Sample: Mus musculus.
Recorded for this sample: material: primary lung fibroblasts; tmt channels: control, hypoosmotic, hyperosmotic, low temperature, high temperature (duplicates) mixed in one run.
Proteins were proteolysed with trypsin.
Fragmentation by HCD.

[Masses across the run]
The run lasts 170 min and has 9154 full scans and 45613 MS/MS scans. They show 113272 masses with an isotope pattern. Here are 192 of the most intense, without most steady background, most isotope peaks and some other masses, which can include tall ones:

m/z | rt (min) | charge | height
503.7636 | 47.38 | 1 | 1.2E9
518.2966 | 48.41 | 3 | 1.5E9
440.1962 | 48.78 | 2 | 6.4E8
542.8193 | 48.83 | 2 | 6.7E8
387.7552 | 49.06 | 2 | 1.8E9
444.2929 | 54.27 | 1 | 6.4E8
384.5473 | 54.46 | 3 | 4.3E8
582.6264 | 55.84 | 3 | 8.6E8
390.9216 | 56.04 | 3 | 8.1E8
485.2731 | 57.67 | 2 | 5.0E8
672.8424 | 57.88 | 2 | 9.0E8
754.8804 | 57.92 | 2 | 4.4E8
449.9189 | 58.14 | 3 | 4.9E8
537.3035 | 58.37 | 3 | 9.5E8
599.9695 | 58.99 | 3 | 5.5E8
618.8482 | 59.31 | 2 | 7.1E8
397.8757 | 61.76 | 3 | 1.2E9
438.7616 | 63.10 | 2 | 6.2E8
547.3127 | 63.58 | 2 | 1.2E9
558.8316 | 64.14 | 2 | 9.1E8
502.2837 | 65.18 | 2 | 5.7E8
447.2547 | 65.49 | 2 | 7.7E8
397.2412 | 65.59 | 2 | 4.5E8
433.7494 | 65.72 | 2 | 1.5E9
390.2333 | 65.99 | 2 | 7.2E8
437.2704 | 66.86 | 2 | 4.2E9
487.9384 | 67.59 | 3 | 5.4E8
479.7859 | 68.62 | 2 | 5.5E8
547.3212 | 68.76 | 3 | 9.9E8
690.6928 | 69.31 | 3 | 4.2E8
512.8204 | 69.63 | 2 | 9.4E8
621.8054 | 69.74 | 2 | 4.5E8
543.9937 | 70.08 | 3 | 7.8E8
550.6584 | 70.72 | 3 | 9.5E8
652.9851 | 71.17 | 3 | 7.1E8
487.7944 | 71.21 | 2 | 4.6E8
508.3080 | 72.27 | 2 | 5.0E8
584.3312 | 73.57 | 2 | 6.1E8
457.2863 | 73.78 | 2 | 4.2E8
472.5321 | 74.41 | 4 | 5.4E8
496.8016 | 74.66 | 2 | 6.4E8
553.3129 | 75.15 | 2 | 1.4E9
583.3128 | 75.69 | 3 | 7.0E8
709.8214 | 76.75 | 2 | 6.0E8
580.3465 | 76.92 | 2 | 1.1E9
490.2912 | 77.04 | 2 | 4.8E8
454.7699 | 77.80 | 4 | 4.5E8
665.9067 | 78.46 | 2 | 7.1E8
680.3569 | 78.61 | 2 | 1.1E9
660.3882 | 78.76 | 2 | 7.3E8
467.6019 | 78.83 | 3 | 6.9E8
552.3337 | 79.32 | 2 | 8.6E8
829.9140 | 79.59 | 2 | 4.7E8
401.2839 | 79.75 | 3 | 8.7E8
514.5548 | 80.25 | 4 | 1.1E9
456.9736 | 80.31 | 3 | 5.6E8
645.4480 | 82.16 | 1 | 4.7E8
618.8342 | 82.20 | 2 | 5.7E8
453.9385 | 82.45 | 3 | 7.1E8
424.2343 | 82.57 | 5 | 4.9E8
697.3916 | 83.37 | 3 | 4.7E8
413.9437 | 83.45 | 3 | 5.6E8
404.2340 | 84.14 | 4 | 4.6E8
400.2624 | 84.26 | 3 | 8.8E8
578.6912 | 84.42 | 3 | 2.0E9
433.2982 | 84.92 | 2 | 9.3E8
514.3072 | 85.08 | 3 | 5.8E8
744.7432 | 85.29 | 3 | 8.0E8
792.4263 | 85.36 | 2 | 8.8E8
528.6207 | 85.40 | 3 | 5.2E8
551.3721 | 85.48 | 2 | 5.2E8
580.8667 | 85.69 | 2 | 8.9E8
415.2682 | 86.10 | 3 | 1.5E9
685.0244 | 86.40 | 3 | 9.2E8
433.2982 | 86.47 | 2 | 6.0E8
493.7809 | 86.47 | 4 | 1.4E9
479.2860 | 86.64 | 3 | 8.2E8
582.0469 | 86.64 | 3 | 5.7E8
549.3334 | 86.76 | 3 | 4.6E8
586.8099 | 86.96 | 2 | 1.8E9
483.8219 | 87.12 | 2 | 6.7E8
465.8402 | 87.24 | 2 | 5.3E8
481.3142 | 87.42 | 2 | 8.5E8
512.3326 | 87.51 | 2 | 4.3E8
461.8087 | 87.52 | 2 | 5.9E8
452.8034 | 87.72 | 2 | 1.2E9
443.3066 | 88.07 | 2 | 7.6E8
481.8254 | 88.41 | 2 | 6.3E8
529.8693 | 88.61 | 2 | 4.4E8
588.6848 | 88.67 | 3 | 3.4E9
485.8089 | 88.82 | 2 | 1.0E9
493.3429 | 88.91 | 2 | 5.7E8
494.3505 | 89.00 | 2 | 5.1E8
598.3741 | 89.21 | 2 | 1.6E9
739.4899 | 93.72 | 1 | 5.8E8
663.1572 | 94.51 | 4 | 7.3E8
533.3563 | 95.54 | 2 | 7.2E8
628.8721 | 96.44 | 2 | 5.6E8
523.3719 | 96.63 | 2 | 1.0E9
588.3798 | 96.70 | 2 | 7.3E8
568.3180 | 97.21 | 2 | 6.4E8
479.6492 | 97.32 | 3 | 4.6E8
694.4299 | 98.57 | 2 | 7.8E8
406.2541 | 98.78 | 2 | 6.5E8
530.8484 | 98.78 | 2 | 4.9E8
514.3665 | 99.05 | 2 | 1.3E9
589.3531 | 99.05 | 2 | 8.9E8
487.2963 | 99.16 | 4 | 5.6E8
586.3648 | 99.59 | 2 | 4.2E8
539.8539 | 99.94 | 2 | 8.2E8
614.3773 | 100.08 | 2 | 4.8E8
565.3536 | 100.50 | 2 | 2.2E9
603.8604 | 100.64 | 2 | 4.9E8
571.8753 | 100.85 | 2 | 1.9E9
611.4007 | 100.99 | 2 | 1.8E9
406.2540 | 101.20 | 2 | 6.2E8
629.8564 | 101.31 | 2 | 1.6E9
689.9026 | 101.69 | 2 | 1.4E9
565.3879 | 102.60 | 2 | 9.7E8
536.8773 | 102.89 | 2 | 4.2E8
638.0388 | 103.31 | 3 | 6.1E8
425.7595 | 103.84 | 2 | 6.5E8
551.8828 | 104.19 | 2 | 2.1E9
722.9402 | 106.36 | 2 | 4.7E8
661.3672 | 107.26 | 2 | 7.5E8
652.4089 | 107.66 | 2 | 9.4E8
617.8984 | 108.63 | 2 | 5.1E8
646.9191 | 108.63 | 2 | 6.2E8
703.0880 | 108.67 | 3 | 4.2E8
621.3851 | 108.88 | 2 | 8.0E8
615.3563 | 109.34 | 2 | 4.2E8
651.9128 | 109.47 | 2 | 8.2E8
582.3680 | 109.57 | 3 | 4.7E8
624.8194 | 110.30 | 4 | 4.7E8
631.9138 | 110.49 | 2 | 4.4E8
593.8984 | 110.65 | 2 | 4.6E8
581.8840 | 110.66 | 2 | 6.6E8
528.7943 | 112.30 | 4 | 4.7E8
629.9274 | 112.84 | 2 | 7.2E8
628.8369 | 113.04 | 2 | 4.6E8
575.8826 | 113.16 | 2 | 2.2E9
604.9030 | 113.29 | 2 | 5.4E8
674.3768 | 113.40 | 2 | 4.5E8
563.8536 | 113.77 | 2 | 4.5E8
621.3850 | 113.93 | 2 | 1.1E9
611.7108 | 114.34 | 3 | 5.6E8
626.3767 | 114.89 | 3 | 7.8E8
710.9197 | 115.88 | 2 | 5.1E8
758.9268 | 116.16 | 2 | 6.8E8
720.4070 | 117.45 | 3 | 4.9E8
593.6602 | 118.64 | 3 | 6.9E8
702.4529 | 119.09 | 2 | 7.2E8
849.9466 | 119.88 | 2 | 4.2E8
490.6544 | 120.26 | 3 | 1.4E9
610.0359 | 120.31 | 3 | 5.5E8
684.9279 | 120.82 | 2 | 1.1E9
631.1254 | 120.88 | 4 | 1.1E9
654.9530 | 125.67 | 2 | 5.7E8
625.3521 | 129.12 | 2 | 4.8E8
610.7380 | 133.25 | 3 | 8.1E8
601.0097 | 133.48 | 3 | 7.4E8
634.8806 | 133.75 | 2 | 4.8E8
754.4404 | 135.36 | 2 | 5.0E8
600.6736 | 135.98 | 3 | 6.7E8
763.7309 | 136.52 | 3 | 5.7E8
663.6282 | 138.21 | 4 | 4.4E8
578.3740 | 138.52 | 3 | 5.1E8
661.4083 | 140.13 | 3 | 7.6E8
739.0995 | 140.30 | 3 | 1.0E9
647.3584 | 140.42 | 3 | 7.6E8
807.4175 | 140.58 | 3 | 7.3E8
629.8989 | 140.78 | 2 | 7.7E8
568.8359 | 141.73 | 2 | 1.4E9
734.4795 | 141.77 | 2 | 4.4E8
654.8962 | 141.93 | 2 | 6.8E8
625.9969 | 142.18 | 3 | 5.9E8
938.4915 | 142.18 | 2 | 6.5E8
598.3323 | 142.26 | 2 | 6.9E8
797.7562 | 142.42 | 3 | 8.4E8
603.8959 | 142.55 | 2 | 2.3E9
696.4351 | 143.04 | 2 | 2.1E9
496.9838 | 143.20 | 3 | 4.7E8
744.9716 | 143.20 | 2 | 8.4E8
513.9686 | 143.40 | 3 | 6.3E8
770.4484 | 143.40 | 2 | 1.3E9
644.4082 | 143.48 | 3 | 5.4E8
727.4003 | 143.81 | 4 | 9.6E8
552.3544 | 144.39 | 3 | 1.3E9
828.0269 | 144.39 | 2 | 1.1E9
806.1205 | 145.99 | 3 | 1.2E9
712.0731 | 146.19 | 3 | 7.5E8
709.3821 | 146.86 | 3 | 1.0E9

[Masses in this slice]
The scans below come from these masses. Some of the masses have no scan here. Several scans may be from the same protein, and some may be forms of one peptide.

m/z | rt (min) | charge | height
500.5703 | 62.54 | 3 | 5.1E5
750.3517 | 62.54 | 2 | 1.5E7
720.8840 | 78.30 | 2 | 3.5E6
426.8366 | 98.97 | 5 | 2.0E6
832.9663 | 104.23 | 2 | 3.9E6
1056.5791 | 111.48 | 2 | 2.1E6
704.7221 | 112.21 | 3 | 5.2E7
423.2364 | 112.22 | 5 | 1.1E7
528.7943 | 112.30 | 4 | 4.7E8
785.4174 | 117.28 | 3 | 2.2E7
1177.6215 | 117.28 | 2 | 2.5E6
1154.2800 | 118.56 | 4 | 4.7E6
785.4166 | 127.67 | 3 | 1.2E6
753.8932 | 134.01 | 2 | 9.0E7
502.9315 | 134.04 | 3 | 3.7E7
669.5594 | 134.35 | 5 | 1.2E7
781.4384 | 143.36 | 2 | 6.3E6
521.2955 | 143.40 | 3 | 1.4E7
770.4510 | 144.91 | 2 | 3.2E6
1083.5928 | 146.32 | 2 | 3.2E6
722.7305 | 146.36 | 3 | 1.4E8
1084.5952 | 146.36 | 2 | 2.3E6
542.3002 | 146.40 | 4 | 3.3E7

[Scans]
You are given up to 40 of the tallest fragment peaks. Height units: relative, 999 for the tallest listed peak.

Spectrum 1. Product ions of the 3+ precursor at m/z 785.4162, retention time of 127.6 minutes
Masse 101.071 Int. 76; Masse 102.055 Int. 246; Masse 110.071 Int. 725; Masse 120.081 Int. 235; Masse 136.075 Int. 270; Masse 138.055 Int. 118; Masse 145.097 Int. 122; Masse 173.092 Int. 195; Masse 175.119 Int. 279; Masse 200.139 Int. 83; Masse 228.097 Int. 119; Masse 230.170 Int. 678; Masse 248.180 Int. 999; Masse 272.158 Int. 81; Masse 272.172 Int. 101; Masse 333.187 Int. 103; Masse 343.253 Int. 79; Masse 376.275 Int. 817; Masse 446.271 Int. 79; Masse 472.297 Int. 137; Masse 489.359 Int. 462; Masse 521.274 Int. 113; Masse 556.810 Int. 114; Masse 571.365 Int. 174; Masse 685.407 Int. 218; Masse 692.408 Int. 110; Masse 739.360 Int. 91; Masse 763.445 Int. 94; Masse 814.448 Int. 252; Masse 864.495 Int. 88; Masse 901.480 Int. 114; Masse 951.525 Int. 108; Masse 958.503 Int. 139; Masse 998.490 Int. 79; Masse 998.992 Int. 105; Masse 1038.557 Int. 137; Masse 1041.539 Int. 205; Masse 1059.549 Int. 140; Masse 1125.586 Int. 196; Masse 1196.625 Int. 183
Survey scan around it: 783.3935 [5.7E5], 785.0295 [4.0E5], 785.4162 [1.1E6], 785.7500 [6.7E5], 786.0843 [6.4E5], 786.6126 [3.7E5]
Possible identities:
  (tmt)-IEVNESGTVASSSTAFVISAR (confidence 99%)
Protein: Plasminogen activator inhibitor 1 (Serpine1, P22777)
Peak assignments: 230.170 intact tag; 175.119 y1; 814.448 b5; 102.055 imm. E; 120.081 imm. F; 685.407 b4; 1041.539 b8-H2O; 1125.586 y11; 1196.625 y12; 571.365 b3; 1059.549 b8; 958.503 b7; 1038.557 y10; 472.297 b2; 901.480 b6; 692.408 y6; 951.525 y9; 333.187 y3; 763.445 y7; 864.495 y8; 272.158 int. TVA; 446.271 y4; 343.253 b1

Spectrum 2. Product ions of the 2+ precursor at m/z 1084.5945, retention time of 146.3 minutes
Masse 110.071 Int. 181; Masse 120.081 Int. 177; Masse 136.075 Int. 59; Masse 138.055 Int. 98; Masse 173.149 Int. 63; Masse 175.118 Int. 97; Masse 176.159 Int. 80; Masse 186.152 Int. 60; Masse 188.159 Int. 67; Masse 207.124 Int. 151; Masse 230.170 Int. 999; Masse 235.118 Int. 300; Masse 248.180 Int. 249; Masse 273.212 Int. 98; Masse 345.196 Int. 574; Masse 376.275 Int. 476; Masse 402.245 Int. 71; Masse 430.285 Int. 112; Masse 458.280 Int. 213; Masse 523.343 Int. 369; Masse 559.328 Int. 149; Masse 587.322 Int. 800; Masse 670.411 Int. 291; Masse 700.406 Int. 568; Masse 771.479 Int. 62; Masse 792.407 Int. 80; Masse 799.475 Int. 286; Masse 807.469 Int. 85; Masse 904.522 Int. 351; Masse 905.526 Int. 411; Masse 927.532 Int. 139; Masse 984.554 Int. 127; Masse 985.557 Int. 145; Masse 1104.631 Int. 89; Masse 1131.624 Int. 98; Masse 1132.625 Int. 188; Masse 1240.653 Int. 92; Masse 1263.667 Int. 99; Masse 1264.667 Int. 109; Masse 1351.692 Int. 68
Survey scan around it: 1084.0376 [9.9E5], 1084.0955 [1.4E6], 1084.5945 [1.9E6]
Possible identities:
  (tmt)-DLELVQGFMPHFFK(tmt) at M+2 (confidence 99%)
Protein: Plasminogen activator inhibitor 1 (Serpine1, P22777)
Peak assignments: 230.170 intact tag; 587.322 b3; 345.196 b1; 700.406 b4; 376.275 y1; 905.526 y5 isotope; 523.343 y2; 904.522 y5; 235.118 int. PH; 670.411 y3; 799.475 b5; 458.280 b2; 1132.625 b8 isotope; 110.071 imm. H; 120.081 imm. F; 207.124 int. PH-CO; 559.328 a3; 985.557 b7 isotope; 927.532 b6; 984.554 b7; 430.285 a2; 1131.624 b8; 807.469 y4; 771.479 a5

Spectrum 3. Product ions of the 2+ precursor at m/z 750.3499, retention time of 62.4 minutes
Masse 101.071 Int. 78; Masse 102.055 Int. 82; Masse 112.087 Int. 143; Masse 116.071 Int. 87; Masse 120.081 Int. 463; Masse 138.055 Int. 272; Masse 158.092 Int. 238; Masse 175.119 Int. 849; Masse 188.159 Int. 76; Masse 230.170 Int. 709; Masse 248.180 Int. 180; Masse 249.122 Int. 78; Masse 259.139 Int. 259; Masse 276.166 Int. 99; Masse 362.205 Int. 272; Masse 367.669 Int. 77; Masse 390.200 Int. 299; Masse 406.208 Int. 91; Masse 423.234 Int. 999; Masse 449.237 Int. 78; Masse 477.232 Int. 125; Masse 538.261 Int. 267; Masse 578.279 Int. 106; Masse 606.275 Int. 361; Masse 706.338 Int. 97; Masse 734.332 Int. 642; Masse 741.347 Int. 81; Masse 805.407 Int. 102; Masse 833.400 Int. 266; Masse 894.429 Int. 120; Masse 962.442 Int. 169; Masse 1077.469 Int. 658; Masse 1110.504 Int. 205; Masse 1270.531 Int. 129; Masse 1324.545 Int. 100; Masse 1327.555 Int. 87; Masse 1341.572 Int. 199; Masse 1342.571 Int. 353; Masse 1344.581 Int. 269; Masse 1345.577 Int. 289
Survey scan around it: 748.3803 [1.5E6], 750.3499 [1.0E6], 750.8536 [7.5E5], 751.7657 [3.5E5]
Possible identities:
  (tmt)-C(cam)SEQVEDFTR (confidence 99%)
Protein: COX assembly mitochondrial protein homolog (Cmc1, Q9CPZ8)
Peak assignments: 423.234 y3; 175.119 y1; 230.170 intact tag; 1077.469 b7; 734.332 b4; 120.081 imm. F; 606.275 b3; 390.200 b1; 362.205 a1; 538.261 y4; 833.400 b5; 259.139 y2-NH3; 158.092 y1-NH3; 1110.504 y9; 962.442 b6; 112.087 imm. R-NH3; 477.232 b2; 894.429 y7; 578.279 a3; 805.407 a5; 276.166 y2; 706.338 a4; 406.208 y3-NH3; 102.055 imm. E; 741.347 precursor-H2O 2+; 249.122 int. FT; 449.237 a2; 101.071 imm. Q

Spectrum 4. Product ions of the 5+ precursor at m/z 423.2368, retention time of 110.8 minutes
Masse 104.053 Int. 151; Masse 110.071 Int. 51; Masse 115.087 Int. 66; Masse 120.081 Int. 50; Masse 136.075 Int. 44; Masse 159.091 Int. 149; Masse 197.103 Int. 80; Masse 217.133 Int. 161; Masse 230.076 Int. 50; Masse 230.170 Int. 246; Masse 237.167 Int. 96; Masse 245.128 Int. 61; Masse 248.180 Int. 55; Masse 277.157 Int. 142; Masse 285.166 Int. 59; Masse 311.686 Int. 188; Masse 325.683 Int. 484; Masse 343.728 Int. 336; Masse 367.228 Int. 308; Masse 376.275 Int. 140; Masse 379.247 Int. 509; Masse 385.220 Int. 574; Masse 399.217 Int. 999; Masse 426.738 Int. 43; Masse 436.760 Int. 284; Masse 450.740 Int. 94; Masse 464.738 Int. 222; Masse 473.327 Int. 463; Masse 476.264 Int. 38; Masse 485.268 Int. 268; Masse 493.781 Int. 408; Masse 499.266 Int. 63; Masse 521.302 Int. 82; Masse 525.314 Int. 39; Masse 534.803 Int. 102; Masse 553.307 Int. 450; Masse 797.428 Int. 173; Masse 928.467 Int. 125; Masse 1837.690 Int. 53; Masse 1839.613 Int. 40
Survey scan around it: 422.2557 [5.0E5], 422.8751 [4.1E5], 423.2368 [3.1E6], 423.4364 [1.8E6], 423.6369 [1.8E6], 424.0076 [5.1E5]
Possible identities:
  (tmt)-HWPFMVVNDAGRPK(tmt) (confidence 99%)
Protein: Heat shock cognate 71 kDa protein (Hspa8, P63017)
Peak assignments: 399.217 b4 2+; 379.247 y5 2+; 325.683 b3 2+; 473.327 y2; 553.307 b2; 493.781 y7 2+; 343.728 y4 2+; 367.228 b1; 436.760 y6 2+; 485.268 y7-NH3 2+; 230.170 intact tag; 464.738 b5 2+; 797.428 b4; 217.133 int. PF-CO; 104.053 imm. M; 159.091 imm. W; 277.157 b2 2+; 376.275 y1; 928.467 b5; 534.803 y8-NH3 2+; 237.167 y2 2+; 245.128 int. PF; 285.166 int. AGR; 110.071 imm. H; 120.081 imm. F; 230.076 int. ND; 525.314 a2

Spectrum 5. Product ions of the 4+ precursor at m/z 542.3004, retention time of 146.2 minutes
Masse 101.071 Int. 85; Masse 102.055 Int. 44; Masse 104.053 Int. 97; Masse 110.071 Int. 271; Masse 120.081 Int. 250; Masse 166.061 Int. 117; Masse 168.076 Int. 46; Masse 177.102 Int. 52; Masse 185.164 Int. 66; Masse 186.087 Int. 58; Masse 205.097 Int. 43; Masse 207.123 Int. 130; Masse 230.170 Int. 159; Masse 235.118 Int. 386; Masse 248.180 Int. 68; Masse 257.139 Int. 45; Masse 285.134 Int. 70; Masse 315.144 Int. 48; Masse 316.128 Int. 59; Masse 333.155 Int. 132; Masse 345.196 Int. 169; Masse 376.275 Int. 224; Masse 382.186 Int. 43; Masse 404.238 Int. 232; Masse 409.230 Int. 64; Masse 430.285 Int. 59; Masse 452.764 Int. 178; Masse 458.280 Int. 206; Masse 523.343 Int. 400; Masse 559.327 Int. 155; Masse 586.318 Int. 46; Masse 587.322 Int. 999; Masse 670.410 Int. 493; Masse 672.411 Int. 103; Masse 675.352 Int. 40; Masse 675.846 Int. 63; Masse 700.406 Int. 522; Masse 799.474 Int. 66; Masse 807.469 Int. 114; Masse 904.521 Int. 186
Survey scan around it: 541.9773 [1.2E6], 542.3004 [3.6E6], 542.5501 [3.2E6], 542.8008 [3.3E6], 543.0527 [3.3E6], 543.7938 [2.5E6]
Possible identities:
  (tmt)-DLELVQGFMPHFFK(tmt) (confidence 99%)
Protein: Plasminogen activator inhibitor 1 (Serpine1, P22777)
Peak assignments: 587.322 b3; 700.406 b4; 670.410 y3; 523.343 y2; 235.118 int. PH; 110.071 imm. H; 120.081 imm. F; 404.238 y4 2+; 376.275 y1; 458.280 b2; 904.521 y5; 452.764 y5 2+; 345.196 b1; 230.170 intact tag; 559.327 a3; 333.155 int. QGF; 207.123 int. PH-CO; 807.469 y4; 672.411 a4; 104.053 imm. M; 101.071 imm. Q; 285.134 int. HF; 799.474 b5; 675.846 y9-NH3 2+; 430.285 a2; 186.087 int. QG; 177.102 int. GF-CO; 257.139 int. HF-CO; 102.055 imm. E; 382.186 int. PHF; 205.097 int. GF

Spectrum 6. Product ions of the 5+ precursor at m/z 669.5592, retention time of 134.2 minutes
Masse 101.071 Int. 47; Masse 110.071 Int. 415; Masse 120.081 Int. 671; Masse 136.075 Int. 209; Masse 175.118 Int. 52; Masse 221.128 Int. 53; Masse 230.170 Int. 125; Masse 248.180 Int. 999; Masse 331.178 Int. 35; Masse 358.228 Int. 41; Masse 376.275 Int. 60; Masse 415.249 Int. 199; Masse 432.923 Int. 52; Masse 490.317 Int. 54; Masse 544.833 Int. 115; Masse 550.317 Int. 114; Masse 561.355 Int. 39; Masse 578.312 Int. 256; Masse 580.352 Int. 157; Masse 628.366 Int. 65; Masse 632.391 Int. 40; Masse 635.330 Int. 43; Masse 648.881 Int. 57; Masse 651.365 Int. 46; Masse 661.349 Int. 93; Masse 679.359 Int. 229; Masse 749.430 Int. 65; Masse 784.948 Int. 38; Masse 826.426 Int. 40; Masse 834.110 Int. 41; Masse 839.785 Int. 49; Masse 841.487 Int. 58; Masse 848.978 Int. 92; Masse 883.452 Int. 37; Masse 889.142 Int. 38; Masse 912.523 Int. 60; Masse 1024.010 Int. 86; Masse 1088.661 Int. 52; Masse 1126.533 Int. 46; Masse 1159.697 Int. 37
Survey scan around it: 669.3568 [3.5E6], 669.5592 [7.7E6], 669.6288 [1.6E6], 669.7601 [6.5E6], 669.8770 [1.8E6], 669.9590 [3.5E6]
Possible identities: no peptide assigned

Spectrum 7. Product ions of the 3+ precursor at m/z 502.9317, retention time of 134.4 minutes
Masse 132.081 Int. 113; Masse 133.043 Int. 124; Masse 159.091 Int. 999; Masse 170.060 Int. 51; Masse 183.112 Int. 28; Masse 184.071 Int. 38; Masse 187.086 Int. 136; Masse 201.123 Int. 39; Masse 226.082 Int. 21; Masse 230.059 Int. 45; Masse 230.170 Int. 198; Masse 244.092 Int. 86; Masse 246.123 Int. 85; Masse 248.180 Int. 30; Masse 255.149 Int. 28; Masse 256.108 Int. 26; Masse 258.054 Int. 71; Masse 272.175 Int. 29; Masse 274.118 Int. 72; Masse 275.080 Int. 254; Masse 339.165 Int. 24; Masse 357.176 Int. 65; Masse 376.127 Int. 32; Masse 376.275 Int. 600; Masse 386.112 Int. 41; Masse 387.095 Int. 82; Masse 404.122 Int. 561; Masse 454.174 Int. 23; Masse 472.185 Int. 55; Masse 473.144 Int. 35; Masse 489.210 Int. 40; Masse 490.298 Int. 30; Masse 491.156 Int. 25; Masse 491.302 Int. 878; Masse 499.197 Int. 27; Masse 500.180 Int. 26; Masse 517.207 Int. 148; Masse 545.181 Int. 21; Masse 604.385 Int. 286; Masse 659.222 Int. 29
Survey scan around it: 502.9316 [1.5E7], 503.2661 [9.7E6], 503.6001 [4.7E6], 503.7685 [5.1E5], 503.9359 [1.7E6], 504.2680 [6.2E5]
Possible identities:
  C(cam)NEIISWLDK(tmt) (confidence 99%)
Protein: Heat shock cognate 71 kDa protein (Hspa8, P63017)
Peak assignments: 159.091 imm. W; 491.302 y2; 376.275 y1; 404.122 b3; 604.385 y3; 275.080 b2; 230.170 intact tag; 517.207 b4; 133.043 a1; 244.092 int. NE; 246.123 int. SW-CO; 387.095 b3-NH3; 274.118 int. SW; 258.054 b2-NH3; 357.176 int. NEI; 386.112 b3-H2O; 489.210 a4; 201.123 int. IS; 376.127 a3; 183.112 int. IS-H2O; 499.197 b4-H2O; 256.108 int. SW-H2O; 500.180 b4-NH3; 339.165 int. NEI-H2O; 226.082 int. NE-H2O

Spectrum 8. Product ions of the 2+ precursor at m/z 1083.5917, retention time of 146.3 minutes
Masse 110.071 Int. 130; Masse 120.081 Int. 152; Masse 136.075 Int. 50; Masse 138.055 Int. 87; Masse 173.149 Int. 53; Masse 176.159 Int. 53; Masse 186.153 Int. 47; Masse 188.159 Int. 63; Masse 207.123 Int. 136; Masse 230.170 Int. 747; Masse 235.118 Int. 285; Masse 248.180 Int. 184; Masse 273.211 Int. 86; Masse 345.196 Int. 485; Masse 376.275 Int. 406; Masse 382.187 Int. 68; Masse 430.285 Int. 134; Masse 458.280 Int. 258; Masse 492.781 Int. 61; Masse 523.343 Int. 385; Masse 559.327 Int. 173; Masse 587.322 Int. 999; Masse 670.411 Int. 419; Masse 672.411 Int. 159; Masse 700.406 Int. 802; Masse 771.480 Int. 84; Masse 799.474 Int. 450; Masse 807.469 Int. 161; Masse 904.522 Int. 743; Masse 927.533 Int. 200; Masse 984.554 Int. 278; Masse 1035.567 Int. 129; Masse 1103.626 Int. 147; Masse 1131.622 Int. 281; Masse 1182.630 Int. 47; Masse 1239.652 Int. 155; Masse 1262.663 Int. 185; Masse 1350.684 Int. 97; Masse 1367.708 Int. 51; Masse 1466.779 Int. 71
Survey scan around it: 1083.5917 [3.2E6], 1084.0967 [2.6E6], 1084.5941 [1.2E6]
The same neutral mass as scan 5, in a different charge state and at about the same time. Recurring here: scan 5's b3, b4, b5, y1, y2, y3, y4 and y5.
Possible identities:
  (tmt)-DLELVQGFMPHFFK(tmt) (confidence 99%)
Protein: Plasminogen activator inhibitor 1 (Serpine1, P22777)
Peak assignments: 587.322 b3; 700.406 b4; 230.170 intact tag; 904.522 y5; 345.196 b1; 799.474 b5; 670.411 y3; 376.275 y1; 523.343 y2; 235.118 int. PH; 1131.622 b8; 984.554 b7; 458.280 b2; 927.533 b6; 1262.663 b9; 559.327 a3; 807.469 y4; 672.411 a4; 1239.652 y8; 120.081 imm. F; 1103.626 a8; 207.123 int. PH-CO; 430.285 a2; 110.071 imm. H; 1035.567 y6; 1350.684 y9-NH3; 771.480 a5; 1466.779 y10; 382.187 int. PHF; 1367.708 y9; 1182.630 y7

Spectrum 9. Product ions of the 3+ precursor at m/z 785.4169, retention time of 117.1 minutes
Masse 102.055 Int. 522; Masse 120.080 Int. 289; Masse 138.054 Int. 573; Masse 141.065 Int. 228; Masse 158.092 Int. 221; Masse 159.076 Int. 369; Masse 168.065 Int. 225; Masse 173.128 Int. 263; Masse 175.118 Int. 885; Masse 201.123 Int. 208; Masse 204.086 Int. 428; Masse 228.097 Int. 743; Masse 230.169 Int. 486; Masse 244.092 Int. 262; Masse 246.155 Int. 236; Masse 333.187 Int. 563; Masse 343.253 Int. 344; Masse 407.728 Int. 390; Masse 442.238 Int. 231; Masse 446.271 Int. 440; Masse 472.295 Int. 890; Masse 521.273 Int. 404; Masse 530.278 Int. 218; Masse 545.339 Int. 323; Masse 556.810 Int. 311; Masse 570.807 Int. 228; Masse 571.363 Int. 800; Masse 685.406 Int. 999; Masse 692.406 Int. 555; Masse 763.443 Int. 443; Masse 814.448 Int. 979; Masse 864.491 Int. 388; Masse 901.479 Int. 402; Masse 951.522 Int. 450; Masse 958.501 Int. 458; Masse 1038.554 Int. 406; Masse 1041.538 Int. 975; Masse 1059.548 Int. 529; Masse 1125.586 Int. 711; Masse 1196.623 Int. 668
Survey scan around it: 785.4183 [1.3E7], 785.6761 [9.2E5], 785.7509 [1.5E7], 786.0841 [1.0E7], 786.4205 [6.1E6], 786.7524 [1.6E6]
Same precursor as scan 1, but 10 min earlier. Shared peaks include scan 1's y4, y6, y7, y8, y9, y10, y11 and y12.
Possible identities:
  (tmt)-IEVNESGTVASSSTAFVISAR (confidence 99%)
Protein: Plasminogen activator inhibitor 1 (Serpine1, P22777)
Peak assignments: 685.406 b4; 814.448 b5; 1041.538 b8-H2O; 472.295 b2; 175.118 y1; 571.363 b3; 1125.586 y11; 1196.623 y12; 333.187 y3; 692.406 y6; 1059.548 b8; 102.055 imm. E; 230.169 intact tag; 958.501 b7; 951.522 y9; 763.443 y7; 446.271 y4; 1038.554 y10; 901.479 b6; 864.491 y8; 159.076 int. GT; 343.253 b1; 545.339 y5; 120.080 imm. F; 173.128 int. TV-CO; 244.092 int. NE; 246.155 y2; 141.065 int. GT-H2O; 158.092 y1-NH3; 201.123 int. TV

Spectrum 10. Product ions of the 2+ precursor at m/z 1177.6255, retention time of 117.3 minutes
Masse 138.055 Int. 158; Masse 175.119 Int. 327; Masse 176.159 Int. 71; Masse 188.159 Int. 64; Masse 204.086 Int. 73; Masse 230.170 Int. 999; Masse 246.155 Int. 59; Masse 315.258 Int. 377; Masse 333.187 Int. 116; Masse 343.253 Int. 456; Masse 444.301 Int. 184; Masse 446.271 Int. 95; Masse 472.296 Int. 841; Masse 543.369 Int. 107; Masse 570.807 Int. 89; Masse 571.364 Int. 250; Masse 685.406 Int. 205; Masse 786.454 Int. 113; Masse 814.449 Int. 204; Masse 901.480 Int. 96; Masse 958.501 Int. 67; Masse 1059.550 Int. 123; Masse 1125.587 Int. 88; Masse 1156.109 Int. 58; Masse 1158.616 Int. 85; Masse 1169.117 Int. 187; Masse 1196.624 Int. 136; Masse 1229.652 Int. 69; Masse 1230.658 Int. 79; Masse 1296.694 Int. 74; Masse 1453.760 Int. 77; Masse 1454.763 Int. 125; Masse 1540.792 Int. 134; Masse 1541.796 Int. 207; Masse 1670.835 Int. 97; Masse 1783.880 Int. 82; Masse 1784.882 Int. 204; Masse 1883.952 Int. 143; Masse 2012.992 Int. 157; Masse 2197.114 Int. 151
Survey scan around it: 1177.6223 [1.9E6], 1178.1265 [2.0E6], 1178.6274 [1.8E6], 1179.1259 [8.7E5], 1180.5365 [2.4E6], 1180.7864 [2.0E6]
Same neutral mass as scan 9, at another charge and at about the same time. Shared peaks include that scan's b7, b8, y1, y2, y3, y4, y11 and y12.
Possible identities:
  (tmt)-IEVNESGTVASSSTAFVISAR (confidence 99%)
Protein: Plasminogen activator inhibitor 1 (Serpine1, P22777)
Peak assignments: 230.170 intact tag; 472.296 b2; 343.253 b1; 315.258 a1; 175.119 y1; 571.364 b3; 1541.796 y16 isotope; 685.406 b4; 814.449 b5; 1169.117 precursor-NH3 2+; 444.301 a2; 1196.624 y12; 1540.792 y16; 1454.763 y15 isotope; 1059.550 b8; 333.187 y3; 786.454 a5; 543.369 a3; 901.480 b6; 446.271 y4; 1125.587 y11; 1158.616 b9; 1783.880 y18; 1230.658 b10 isotope; 1453.760 y15; 1229.652 b10; 958.501 b7; 246.155 y2

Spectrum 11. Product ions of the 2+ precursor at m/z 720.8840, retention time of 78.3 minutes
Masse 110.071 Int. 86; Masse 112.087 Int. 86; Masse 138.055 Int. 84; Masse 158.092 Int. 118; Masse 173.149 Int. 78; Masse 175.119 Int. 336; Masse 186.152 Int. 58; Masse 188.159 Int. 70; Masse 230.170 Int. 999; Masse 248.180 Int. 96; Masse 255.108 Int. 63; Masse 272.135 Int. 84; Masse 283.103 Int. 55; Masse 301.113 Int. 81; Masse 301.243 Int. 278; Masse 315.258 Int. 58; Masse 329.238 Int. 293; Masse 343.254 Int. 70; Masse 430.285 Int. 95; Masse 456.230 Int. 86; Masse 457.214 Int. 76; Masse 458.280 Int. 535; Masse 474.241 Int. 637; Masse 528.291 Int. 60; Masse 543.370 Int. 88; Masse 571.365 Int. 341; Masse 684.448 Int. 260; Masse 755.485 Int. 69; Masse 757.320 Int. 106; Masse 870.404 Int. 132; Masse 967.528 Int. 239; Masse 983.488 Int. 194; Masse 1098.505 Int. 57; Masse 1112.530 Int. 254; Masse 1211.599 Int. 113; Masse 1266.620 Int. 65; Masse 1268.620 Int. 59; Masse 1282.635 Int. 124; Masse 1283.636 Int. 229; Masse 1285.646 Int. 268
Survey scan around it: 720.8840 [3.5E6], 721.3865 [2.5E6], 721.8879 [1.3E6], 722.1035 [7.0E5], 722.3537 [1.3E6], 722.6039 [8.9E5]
Possible identities:
  (tmt)-VEIIAN(-nh3)DQGNR (confidence 75%)
Protein: Heat shock cognate 71 kDa protein (Hspa8, P63017) (or a close relative), if the peptide is right
Peak assignments: 230.170 intact tag; 474.241 y4; 458.280 b2; 571.365 b3; 175.119 y1; 329.238 b1; 301.243 a1; 684.448 b4; 1112.530 y10; 967.528 b7; 983.488 y9; 870.404 y8; 158.092 y1-NH3; 757.320 y7; 430.285 a2; 543.370 a3; 456.230 y4-H2O; 112.087 imm. R-NH3; 272.135 y2-NH3; 301.113 int. DQG; 457.214 y4-NH3; 755.485 b5

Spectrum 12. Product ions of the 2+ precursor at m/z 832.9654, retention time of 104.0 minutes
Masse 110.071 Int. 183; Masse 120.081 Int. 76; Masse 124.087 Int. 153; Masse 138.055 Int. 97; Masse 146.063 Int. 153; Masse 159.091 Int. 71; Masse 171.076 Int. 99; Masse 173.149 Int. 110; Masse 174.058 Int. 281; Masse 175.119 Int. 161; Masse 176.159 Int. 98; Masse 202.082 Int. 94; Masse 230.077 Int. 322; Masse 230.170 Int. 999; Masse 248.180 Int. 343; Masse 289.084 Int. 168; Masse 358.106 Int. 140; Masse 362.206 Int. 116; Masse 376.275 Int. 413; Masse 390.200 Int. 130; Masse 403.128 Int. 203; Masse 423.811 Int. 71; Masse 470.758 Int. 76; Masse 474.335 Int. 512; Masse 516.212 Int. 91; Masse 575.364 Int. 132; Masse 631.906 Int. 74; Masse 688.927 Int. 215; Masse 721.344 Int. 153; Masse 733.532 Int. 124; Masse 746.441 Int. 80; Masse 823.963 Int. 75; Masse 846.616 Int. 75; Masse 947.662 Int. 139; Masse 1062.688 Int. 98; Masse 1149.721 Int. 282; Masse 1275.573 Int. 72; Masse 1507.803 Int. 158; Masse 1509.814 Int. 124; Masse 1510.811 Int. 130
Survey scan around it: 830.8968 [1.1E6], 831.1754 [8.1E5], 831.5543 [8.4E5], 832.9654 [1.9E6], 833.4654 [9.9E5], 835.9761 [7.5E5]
Possible identities:
  (ac)-MDNLSDTLK(tmt)K(tmt) (confidence 99%)
Protein: Rap1 GTPase-GDP dissociation stimulator 1 (Rap1gds1, E9Q912)
Peak assignments: 230.170 intact tag; 376.275 y1; 1149.721 y6; 174.058 b1; 688.927 y8 2+; 403.128 b3; 289.084 b2; 146.063 a1; 947.662 y4; 575.364 y6 2+; 733.532 y2; 1062.688 y5; 516.212 b4; 746.441 y9 2+; 846.616 y3; 823.963 precursor-H2O 2+; 631.906 y7 2+

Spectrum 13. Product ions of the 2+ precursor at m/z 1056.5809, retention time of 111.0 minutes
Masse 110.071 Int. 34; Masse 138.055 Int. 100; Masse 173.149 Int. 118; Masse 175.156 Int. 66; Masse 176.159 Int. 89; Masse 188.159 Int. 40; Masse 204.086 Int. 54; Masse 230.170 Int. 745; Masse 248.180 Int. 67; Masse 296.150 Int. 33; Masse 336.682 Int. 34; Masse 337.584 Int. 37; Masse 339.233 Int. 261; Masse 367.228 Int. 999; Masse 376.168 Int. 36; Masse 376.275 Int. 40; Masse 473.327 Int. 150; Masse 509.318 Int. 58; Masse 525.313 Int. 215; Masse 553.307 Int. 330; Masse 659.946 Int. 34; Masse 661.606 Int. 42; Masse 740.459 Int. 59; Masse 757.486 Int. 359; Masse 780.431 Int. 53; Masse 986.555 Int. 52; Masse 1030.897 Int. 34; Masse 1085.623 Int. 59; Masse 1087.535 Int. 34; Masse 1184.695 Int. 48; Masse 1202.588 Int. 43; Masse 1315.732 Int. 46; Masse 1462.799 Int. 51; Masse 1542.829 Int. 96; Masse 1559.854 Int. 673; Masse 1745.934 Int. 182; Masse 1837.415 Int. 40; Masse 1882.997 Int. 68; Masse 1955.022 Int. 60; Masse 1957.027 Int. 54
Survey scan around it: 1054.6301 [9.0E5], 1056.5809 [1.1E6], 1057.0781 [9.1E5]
The same neutral mass as scan 4, in a different charge state and at about the same time. The peaks in common include that scan's b1, b2, y1 and y2.
Possible identities:
  (tmt)-HWPFMVVNDAGRPK(tmt) (confidence 99%)
Protein: Heat shock cognate 71 kDa protein (Hspa8, P63017)
Peak assignments: 367.228 b1; 230.170 intact tag; 1559.854 y12; 757.486 y5; 553.307 b2; 339.233 a1; 525.313 a2; 1745.934 y13; 473.327 y2; 1542.829 y12-NH3; 740.459 y5-NH3; 1085.623 y8; 780.431 y12 2+; 986.555 y7; 1462.799 y11; 1184.695 y9; 1315.732 y10; 376.275 y1; 376.168 int. PFM; 110.071 imm. H

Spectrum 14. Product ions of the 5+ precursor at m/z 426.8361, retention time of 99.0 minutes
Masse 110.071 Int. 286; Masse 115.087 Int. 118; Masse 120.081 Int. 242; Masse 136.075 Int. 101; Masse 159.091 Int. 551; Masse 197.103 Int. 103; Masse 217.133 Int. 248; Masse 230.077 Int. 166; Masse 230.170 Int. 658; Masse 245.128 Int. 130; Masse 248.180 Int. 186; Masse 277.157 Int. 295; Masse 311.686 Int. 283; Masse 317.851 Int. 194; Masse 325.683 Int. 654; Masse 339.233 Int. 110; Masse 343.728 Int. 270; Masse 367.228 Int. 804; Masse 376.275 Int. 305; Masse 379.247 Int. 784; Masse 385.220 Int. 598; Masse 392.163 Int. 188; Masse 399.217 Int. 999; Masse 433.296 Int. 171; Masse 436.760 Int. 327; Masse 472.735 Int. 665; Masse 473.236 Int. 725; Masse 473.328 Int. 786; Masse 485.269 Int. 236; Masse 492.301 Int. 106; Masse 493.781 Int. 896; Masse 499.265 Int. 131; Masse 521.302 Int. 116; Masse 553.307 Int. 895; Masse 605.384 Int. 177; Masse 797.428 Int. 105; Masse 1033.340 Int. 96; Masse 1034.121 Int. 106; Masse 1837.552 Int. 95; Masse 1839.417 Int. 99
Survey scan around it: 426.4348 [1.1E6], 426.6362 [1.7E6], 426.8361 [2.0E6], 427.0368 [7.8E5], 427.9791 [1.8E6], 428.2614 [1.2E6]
Possible identities:
  (tmt)-HWPFM(ox)VVNDAGRPK(tmt) at M+2 (confidence 99%)
Protein: Heat shock cognate 71 kDa protein (Hspa8, P63017)
Peak assignments: 399.217 b4 2+; 493.781 y7 2+; 553.307 b2; 367.228 b1; 473.328 y2; 379.247 y5 2+; 473.236 b5 2+ isotope; 472.735 b5 2+; 230.170 intact tag; 325.683 b3 2+; 159.091 imm. W; 436.760 y6 2+; 376.275 y1; 277.157 b2 2+; 110.071 imm. H; 343.728 y4 2+; 217.133 int. PF-CO; 120.081 imm. F; 485.269 y7-NH3 2+; 392.163 int. PFM(ox); 230.077 int. ND; 245.128 int. PF; 339.233 a1; 797.428 b4

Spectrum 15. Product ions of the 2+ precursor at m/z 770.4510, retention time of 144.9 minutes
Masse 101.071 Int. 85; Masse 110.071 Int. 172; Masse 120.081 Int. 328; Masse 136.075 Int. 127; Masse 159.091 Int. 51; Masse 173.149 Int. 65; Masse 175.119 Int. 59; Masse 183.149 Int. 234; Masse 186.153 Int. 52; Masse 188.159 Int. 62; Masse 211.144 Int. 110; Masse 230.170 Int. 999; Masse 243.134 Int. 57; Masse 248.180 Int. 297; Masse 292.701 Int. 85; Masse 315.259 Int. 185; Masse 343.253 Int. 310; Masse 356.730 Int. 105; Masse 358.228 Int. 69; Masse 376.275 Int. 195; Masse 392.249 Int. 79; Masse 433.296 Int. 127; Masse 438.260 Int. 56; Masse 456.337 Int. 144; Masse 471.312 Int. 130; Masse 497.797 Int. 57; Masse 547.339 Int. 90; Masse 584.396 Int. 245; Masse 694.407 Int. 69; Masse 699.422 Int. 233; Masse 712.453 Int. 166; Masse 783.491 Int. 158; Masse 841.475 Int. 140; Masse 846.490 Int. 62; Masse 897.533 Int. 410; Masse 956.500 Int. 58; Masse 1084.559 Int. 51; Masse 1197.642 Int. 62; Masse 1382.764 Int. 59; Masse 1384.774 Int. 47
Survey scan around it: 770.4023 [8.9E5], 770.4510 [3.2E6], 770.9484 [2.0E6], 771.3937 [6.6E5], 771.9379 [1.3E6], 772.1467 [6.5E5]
Possible identities:
  (tmt)-LLQDFFNGK(tmt) (confidence 99%)
Protein: Heat shock cognate 71 kDa protein (Hspa8, P63017) (or a close relative)
Peak assignments: 230.170 intact tag; 120.081 imm. F; 343.253 b1; 584.396 b3; 699.422 b4; 376.275 y1; 315.259 a1; 456.337 b2; 841.475 y5; 433.296 y2; 547.339 y3; 101.071 imm. Q; 694.407 y4; 1197.642 y8; 846.490 b5; 956.500 y6; 1084.559 y7

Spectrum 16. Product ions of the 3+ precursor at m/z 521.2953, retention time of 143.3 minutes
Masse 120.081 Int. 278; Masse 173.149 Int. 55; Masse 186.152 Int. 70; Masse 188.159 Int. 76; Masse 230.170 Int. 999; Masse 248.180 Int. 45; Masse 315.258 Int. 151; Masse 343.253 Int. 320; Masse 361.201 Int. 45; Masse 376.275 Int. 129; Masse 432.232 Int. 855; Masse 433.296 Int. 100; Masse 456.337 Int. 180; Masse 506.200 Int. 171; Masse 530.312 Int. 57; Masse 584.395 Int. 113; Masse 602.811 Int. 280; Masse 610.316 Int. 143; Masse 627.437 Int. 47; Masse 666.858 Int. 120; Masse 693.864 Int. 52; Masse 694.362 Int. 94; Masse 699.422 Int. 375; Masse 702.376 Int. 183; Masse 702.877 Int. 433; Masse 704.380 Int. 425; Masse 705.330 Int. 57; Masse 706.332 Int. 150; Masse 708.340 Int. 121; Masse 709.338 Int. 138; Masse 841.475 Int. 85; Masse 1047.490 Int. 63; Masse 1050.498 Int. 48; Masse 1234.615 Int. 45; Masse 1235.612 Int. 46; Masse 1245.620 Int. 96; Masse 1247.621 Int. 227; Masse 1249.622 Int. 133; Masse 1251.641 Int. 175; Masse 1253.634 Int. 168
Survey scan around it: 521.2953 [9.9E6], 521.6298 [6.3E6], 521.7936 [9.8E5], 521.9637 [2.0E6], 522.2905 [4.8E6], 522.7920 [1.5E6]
Relative to scan 15, the neutral mass is about 21.98 Da heavier. Recurring here: that scan's b1, b2, b3, y1, y2 and y5.
Possible identities:
  (tmt)-LLQDFFNGK(tmt) with a sodium ion in place of a proton (+21.982 Da) (unlocalised) (confidence 90%)
Protein: Heat shock cognate 71 kDa protein (Hspa8, P63017) (or a close relative)
Peak assignments: 230.170 intact tag; 704.380 b4-NH3; 343.253 b1; 120.081 imm. F; 456.337 b2; 315.258 a1; 610.316 y8 2+; 376.275 y1; 584.395 b3; 433.296 y2; 841.475 y5; 530.312 y3-NH3

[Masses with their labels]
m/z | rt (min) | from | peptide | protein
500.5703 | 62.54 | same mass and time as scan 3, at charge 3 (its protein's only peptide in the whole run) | (tmt)-C(cam)SEQVEDFTR | Cmc1 (rests on one peptide)
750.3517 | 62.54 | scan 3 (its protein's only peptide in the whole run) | (tmt)-C(cam)SEQVEDFTR | Cmc1 (rests on one peptide)
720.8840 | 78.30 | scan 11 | (tmt)-VEIIAN(-nh3)DQGNR (uncertain) | Hspa8 (or a close relative), if the peptide is right
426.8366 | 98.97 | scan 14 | (tmt)-HWPFM(ox)VVNDAGRPK(tmt) at M+2 | Hspa8
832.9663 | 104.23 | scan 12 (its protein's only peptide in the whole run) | (ac)-MDNLSDTLK(tmt)K(tmt) | Rap1gds1 (rests on one peptide)
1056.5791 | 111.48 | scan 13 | (tmt)-HWPFMVVNDAGRPK(tmt) | Hspa8
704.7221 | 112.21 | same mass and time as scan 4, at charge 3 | (tmt)-HWPFMVVNDAGRPK(tmt) | Hspa8
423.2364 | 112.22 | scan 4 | (tmt)-HWPFMVVNDAGRPK(tmt) | Hspa8
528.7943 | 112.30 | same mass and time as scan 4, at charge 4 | (tmt)-HWPFMVVNDAGRPK(tmt) | Hspa8
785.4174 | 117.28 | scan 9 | (tmt)-IEVNESGTVASSSTAFVISAR | Serpine1
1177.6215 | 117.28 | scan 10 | (tmt)-IEVNESGTVASSSTAFVISAR | Serpine1
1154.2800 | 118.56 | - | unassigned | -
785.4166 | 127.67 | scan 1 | (tmt)-IEVNESGTVASSSTAFVISAR | Serpine1
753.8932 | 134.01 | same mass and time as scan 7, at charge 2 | C(cam)NEIISWLDK(tmt) | Hspa8
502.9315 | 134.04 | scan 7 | C(cam)NEIISWLDK(tmt) | Hspa8
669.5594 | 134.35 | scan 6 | unassigned | -
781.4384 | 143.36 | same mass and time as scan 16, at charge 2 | (tmt)-LLQDFFNGK(tmt), carrying a sodium ion in place of a proton (+21.982 Da) at an undetermined site | Hspa8 (or a close relative)
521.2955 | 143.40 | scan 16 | (tmt)-LLQDFFNGK(tmt) + a sodium ion in place of a proton (+21.982 Da) (site open) | Hspa8 (or a close relative)
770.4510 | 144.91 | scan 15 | (tmt)-LLQDFFNGK(tmt) | Hspa8 (or a close relative)
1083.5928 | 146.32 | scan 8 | (tmt)-DLELVQGFMPHFFK(tmt) | Serpine1
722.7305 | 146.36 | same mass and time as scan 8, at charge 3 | (tmt)-DLELVQGFMPHFFK(tmt) | Serpine1
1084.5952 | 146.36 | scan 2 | (tmt)-DLELVQGFMPHFFK(tmt) at M+2 | Serpine1
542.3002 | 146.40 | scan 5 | (tmt)-DLELVQGFMPHFFK(tmt) | Serpine1

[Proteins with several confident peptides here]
- Scans 1, 2, 5, 8, 9 and 10: 2 peptides of Plasminogen activator inhibitor 1 (Serpine1, P22777). These scans cover residues 125-138 and 349-369 of its 402 residues.
- Scans 4, 7, 13, 14, 15 and 16: 3 peptides of Heat shock cognate 71 kDa protein (Hspa8, P63017). These scans cover residues 89-102, 349-357 and 574-583 of its 646 residues. 1 of the peptides could also come from a close relative. Scan 11 may belong here too.